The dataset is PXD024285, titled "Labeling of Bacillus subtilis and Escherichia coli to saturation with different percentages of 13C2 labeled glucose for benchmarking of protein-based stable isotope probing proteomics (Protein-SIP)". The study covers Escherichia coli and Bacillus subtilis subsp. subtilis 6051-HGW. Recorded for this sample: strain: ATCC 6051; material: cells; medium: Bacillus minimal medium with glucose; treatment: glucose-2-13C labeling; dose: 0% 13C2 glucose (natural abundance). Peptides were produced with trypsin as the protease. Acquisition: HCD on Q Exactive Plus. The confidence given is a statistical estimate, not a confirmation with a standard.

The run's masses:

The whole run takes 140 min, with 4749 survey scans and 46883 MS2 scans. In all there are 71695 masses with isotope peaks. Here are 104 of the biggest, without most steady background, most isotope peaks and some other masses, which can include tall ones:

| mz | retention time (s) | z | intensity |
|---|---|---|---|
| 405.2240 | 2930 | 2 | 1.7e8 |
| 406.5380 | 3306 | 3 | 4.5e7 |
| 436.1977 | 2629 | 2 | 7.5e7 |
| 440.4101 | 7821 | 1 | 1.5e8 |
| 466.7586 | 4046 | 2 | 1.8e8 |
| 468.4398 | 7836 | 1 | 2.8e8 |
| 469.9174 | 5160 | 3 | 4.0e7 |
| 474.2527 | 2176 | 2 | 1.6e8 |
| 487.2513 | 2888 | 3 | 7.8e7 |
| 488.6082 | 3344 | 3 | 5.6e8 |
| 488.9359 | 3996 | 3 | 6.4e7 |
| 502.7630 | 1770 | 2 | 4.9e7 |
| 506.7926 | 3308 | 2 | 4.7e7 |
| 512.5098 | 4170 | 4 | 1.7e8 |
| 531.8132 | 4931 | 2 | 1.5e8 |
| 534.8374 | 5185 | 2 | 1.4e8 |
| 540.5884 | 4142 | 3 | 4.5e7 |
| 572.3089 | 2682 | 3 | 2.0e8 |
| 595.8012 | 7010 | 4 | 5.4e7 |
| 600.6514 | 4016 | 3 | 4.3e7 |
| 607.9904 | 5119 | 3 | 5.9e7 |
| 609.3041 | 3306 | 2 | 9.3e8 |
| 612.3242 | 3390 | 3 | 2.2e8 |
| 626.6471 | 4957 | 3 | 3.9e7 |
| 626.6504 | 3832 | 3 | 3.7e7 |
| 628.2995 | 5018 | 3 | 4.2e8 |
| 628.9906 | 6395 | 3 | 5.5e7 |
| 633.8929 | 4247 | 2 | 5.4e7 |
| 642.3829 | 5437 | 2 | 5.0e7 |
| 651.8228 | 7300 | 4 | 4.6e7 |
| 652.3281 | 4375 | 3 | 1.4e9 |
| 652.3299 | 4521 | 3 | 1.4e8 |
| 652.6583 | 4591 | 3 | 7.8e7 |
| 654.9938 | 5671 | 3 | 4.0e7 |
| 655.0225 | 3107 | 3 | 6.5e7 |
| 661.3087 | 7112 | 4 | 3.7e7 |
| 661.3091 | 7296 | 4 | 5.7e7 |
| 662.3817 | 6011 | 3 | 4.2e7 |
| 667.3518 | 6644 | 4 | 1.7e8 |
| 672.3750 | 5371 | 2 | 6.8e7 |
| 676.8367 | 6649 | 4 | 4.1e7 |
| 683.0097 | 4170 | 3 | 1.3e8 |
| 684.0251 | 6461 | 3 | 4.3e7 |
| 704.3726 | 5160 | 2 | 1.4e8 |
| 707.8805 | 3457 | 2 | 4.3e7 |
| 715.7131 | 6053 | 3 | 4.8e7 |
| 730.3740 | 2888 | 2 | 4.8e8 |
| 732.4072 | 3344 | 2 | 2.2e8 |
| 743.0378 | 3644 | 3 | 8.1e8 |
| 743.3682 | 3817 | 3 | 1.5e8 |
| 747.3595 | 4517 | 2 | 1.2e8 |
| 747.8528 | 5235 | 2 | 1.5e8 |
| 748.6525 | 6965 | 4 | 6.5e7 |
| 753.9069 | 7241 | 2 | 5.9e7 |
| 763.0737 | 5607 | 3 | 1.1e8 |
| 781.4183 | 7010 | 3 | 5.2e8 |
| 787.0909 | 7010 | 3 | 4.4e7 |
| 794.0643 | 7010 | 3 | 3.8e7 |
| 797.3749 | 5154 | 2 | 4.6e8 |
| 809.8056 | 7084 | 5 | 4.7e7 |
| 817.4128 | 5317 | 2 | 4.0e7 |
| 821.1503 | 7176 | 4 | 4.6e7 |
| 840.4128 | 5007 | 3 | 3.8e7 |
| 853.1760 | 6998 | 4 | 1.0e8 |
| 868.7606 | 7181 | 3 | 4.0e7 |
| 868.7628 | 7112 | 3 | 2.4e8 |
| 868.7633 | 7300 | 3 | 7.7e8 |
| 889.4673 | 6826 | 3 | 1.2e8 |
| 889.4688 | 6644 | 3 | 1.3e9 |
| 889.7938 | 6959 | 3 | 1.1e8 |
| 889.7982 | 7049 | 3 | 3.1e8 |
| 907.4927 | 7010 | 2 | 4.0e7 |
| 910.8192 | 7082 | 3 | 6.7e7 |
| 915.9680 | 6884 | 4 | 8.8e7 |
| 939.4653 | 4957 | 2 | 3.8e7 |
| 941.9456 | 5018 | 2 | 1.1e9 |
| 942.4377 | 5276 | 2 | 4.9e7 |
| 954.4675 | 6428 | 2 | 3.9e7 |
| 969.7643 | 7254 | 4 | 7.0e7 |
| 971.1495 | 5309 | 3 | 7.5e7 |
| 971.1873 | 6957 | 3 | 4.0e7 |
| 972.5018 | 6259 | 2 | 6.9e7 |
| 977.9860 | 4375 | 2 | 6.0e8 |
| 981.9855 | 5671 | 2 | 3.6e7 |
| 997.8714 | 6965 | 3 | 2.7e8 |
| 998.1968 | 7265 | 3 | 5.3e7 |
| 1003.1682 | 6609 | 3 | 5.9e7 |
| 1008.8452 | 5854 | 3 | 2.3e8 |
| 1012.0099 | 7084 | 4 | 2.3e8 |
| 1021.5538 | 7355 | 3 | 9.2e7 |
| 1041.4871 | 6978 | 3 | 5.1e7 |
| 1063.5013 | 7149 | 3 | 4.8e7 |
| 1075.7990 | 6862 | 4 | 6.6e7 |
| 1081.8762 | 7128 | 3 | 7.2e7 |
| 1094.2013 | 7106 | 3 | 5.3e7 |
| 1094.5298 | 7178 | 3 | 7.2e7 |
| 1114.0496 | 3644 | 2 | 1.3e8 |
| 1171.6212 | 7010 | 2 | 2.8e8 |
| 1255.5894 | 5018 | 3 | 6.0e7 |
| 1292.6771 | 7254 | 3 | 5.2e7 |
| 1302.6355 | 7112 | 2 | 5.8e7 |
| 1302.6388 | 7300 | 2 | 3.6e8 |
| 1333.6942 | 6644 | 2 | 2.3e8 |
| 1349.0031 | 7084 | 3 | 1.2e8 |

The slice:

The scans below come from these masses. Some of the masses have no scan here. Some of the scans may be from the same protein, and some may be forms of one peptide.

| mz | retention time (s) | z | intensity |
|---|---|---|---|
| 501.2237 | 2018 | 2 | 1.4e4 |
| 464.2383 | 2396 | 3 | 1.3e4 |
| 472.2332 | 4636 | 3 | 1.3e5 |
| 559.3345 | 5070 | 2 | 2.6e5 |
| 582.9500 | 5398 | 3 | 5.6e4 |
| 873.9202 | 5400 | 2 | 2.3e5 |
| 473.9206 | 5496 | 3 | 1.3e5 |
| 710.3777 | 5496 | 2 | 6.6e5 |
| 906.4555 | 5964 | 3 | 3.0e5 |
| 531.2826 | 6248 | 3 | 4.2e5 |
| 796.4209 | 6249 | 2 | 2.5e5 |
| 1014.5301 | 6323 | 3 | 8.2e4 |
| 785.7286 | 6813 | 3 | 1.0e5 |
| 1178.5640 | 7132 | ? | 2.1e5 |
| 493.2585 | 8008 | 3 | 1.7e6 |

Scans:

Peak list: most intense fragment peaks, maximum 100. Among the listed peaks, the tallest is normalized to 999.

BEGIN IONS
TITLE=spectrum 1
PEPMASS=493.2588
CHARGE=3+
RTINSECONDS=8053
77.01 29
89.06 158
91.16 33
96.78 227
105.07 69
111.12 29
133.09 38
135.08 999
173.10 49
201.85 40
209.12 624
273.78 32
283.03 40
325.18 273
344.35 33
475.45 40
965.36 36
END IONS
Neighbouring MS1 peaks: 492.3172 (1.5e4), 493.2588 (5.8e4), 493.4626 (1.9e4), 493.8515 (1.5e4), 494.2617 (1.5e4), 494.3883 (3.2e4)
Fragment annotation: 325.18 b4
Candidate: GIGPWTANYVLMR
Est. probability: 60%

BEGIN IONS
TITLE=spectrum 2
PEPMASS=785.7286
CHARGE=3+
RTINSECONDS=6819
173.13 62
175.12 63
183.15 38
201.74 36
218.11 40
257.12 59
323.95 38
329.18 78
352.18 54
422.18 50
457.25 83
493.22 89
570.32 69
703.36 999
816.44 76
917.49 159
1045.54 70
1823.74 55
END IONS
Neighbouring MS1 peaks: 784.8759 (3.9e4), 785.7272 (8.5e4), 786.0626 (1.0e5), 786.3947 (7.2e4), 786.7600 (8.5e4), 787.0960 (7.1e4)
Fragment annotation: 175.12 y1, 422.18 y3, 493.22 y4, 703.36 y6, 352.18 y6^2, 816.44 y7, 917.49 y8, 1045.54 y9, 329.18 b3, 457.25 b4, 570.32 b5, 173.13 a2, 257.12 int. QQ
Candidate: SIQQIFETSFEQTLPIASC[Carbamidomethyl]R
Est. probability: 99%

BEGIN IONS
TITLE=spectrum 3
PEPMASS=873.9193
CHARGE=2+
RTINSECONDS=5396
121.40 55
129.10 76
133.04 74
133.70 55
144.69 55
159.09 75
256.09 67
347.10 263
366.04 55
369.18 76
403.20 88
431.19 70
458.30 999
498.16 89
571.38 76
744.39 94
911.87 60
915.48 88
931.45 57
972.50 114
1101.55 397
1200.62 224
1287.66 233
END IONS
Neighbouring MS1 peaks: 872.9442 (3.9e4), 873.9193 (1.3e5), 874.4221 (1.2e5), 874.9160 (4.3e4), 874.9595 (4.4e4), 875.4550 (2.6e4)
Fragment annotation: 458.30 y4, 571.38 y5, 915.48 y8, 1101.55 y9, 1200.62 y10, 1287.66 y11, 347.10 b3, 129.10 y1-H2O, 133.04 Imm-C(cam), 159.09 Imm-W
Candidate: GEC[Carbamidomethyl]LSVWNDDIPLTK
Est. probability: 99%

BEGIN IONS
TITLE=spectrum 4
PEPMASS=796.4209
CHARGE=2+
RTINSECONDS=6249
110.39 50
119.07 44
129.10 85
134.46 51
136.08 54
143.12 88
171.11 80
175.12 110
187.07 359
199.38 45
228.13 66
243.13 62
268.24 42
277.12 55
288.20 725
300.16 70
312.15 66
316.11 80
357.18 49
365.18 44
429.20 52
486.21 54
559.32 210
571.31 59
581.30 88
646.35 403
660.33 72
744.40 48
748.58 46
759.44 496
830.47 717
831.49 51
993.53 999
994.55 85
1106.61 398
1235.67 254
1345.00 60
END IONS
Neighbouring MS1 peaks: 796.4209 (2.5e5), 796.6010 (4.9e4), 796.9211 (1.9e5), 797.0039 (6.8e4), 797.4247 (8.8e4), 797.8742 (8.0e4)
Fragment annotation: 175.12 y1, 288.20 y2, 559.32 y5, 646.35 y6, 759.44 y7, 830.47 y8, 993.53 y9, 1106.61 y10, 1235.67 y11, 171.11 b2, 228.13 b3, 357.18 b4, 486.21 b5, 581.30 b6-H2O, 143.12 a2, 187.07 int. GE, 243.13 int. EL, 300.16 int. LGE, 316.11 int. GEE, 429.20 int. LGEE, 136.08 Imm-Y
Candidate: GLGEELYALSGVDIR
Est. probability: 99%

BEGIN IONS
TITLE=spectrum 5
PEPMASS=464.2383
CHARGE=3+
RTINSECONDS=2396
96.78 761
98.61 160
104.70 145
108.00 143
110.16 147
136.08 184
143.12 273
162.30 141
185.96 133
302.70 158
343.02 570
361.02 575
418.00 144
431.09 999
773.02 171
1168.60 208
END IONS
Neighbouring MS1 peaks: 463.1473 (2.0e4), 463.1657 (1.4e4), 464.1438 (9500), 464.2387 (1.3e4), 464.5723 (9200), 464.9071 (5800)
Fragment annotation: 1168.60 b10
Candidate: VVKAQWPEETFG
Est. probability: 35%

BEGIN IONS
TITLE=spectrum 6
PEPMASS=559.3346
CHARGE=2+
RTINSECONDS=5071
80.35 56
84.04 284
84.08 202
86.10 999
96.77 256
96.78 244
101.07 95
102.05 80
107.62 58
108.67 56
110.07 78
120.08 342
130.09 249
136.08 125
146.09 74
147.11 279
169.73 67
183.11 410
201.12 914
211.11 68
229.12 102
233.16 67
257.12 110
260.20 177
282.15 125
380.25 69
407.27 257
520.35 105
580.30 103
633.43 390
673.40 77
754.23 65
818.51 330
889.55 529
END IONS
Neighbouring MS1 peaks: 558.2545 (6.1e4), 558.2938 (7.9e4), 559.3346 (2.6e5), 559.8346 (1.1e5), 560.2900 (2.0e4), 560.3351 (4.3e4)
Fragment annotation: 147.11 y1, 260.20 y2, 407.27 y3, 520.35 y4, 633.43 y5, 818.51 y7, 889.55 y8, 229.12 b2, 130.09 y1-NH3, 211.11 b2-H2O, 282.15 b3-H2O, 580.30 b6-H2O, 102.05 a1, 201.12 a2, 257.12 int. AGQ, 84.04 Imm-E-H2O, 84.08 Imm-K-NH3, 86.10 Imm-L/I, 101.07 Imm-Q, 120.08 Imm-F
Candidate: EVAGQLLFIK
Est. probability: 99%

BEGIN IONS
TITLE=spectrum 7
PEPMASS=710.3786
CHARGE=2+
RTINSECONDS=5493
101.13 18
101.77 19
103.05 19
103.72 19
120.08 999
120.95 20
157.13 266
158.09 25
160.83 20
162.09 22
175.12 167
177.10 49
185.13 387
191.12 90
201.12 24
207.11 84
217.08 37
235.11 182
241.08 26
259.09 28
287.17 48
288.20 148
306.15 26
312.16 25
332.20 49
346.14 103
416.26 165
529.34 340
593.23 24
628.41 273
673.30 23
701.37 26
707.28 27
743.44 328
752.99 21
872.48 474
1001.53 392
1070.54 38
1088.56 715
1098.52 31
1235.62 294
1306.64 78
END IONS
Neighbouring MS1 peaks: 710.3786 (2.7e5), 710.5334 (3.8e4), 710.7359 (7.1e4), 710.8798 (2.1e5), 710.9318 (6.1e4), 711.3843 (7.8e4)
Fragment annotation: 175.12 y1, 288.20 y2, 416.26 y3, 529.34 y4, 628.41 y5, 743.44 y6, 872.48 y7, 1001.53 y8, 1088.56 y9, 1235.62 y10, 185.13 b2, 332.20 b3, 158.09 y1-NH3, 1070.54 y9-H2O, 157.13 a2, 701.37 precursor-H2O^2, 207.11 int. FS-CO, 217.08 int. SE, 235.11 int. FS, 241.08 int. EE-H2O, 259.09 int. EE, 306.15 int. AFS, 120.08 Imm-F
Candidate: LAFSEEDVLQLR
Est. probability: 99%

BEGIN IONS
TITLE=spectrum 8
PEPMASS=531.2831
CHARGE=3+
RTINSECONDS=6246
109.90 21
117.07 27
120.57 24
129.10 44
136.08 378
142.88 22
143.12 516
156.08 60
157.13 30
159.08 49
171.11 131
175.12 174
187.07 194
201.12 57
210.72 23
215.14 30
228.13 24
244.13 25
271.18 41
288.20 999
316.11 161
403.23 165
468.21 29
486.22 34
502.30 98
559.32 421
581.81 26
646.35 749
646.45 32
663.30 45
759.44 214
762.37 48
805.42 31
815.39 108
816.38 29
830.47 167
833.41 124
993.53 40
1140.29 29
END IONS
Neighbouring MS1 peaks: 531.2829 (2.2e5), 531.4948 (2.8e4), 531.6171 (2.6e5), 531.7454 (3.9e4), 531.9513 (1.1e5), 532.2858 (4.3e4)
Same neutral mass as scan 4, at another charge and at about the same time. Shared peaks include that scan's b5, y1, y2, y5, y6, y7, y8 and y9.
Fragment annotation: 175.12 y1, 288.20 y2, 403.23 y3, 502.30 y4, 559.32 y5, 646.35 y6, 759.44 y7, 830.47 y8, 993.53 y9, 171.11 b2, 228.13 b3, 486.22 b5, 762.37 b7, 833.41 b8, 271.18 y2-NH3, 468.21 b5-H2O, 815.39 b8-H2O, 143.12 a2, 159.08 int. GE-CO, 187.07 int. GE, 201.12 int. LS, 244.13 int. SGV, 316.11 int. GEE, 136.08 Imm-Y
Candidate: GLGEELYALSGVDIR
Est. probability: 99%

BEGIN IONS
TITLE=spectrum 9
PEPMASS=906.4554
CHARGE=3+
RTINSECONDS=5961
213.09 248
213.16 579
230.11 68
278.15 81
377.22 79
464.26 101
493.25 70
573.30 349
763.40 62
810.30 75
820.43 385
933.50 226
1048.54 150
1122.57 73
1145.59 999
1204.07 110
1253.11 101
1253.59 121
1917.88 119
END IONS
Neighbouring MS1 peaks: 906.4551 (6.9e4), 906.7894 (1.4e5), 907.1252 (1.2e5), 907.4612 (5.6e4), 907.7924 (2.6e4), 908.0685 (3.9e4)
Fragment annotation: 278.15 y2, 377.22 y3, 464.26 y4, 763.40 y7, 820.43 y8, 933.50 y9, 1048.54 y10, 1145.59 y11, 573.30 y11^2, 1917.88 y18, 1253.11 y24^2, 213.16 b2, 213.09 int. PD, 230.11 int. GAT
Candidate: LVVGATMKPGDWSETPDLGGLESVMK
Est. probability: 90%

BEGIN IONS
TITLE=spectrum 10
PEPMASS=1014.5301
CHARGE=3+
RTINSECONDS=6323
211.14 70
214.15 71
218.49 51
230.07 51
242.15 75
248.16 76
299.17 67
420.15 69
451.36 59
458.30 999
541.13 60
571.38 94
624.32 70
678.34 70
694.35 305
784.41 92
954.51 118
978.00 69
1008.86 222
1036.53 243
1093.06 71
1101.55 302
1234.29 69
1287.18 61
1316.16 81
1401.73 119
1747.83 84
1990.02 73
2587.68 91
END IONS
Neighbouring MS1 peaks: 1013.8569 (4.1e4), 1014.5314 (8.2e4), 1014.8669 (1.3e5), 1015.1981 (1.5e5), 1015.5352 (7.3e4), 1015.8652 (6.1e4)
Compared with scan 3, this peptide measures about 1294.74 Da heavier. The peaks in common include that scan's y4, y5 and y9.
Fragment annotation: 248.16 y2, 458.30 y4, 571.38 y5, 1101.55 y9, 242.15 b2, 299.17 b3, 784.41 y7-NH3, 694.35 b7-NH3, 954.51 b9-NH3, 214.15 a2, 1008.86 precursor-NH3^3, 211.14 int. LP
Candidate: QLGLNNAFLPVKGEC[Carbamidomethyl]LSVWNDDIPLTK
Est. probability: 60%

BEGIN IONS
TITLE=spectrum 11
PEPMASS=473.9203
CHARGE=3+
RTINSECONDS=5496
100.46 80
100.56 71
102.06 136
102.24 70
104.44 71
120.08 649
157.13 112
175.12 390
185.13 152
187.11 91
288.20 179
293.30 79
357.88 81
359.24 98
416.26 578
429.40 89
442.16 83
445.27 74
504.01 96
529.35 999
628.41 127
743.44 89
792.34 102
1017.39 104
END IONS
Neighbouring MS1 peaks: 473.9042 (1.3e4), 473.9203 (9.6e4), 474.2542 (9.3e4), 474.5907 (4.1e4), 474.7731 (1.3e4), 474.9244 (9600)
Same neutral mass as scan 7, in a different charge state and at about the same time. Recurring here: that scan's b2, y1, y2, y3, y4, y5 and y6.
Fragment annotation: 175.12 y1, 288.20 y2, 416.26 y3, 529.35 y4, 628.41 y5, 743.44 y6, 185.13 b2, 792.34 b7, 157.13 a2, 102.06 Imm-E, 120.08 Imm-F
Candidate: LAFSEEDVLQLR
Est. probability: 99%

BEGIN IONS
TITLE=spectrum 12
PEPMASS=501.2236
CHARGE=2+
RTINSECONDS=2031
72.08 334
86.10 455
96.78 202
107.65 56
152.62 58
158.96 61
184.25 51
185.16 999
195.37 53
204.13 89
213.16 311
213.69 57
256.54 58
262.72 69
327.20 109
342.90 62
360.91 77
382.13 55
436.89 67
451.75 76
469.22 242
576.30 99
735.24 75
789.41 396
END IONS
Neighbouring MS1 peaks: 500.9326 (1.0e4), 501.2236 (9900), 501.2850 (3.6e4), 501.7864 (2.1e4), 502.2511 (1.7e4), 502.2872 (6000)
Fragment annotation: 204.13 y2
Candidate: EAGDMFFGK
Est. probability: 60%

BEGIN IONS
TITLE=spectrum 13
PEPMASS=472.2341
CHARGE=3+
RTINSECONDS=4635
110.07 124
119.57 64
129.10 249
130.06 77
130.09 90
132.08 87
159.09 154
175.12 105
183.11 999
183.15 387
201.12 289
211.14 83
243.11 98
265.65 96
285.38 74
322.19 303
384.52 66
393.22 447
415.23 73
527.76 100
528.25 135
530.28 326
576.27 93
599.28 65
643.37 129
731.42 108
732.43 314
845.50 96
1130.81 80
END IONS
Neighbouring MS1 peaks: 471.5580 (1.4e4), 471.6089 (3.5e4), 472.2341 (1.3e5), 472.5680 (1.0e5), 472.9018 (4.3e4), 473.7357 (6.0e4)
Fragment annotation: 175.12 y1, 322.19 y2, 393.22 y3, 530.28 y4, 265.65 y4^2, 643.37 y5, 415.23 y6^2, 527.76 y8-H2O^2, 528.25 y8-NH3^2, 201.12 a2, 243.11 int. NQ, 110.07 Imm-H, 159.09 Imm-W
Candidate: EVNQDWLHAFR
Est. probability: 99%

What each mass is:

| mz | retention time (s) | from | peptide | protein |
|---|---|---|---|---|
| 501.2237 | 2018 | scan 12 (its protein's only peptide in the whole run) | EAGDMFFGK (uncertain) | ctaC, if the peptide is right (rests on one peptide) |
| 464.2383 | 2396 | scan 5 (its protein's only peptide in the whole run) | VVKAQWPEETFG (only a guess) | Repressor (A0AAN1AG32), if the peptide is right (rests on one peptide) |
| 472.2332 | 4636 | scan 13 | EVNQDWLHAFR | thiO |
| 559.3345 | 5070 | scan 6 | EVAGQLLFIK | yugE |
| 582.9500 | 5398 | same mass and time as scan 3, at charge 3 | GEC[Carbamidomethyl]LSVWNDDIPLTK | thiO |
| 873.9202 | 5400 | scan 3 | GEC[Carbamidomethyl]LSVWNDDIPLTK | thiO |
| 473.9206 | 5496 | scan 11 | LAFSEEDVLQLR | thiO |
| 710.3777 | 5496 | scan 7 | LAFSEEDVLQLR | thiO |
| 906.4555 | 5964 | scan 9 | LVVGATMKPGDWSETPDLGGLESVMK | thiO |
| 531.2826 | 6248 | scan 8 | GLGEELYALSGVDIR | thiO |
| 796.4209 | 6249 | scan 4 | GLGEELYALSGVDIR | thiO |
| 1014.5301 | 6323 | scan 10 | QLGLNNAFLPVKGEC[Carbamidomethyl]LSVWNDDIPLTK (uncertain) | thiO, if the peptide is right |
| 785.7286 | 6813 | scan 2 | SIQQIFETSFEQTLPIASC[Carbamidomethyl]R | yugE |
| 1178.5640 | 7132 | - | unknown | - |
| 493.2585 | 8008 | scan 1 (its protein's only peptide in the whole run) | GIGPWTANYVLMR (uncertain) | alkA, if the peptide is right (rests on one peptide) |

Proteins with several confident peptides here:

- Scans 2 and 6: 2 peptides of Uncharacterized protein YugE (yugE, O05234). These scans cover residues 50-79 of its 86 residues.
- Scans 3, 4, 7, 8, 9, 11 and 13: 5 peptides of Glycine oxidase (thiO, O31616). These scans cover residues 75-89, 98-109, 224-238, 255-280 and 350-360 of its 369 residues. Scan 10 may belong here too.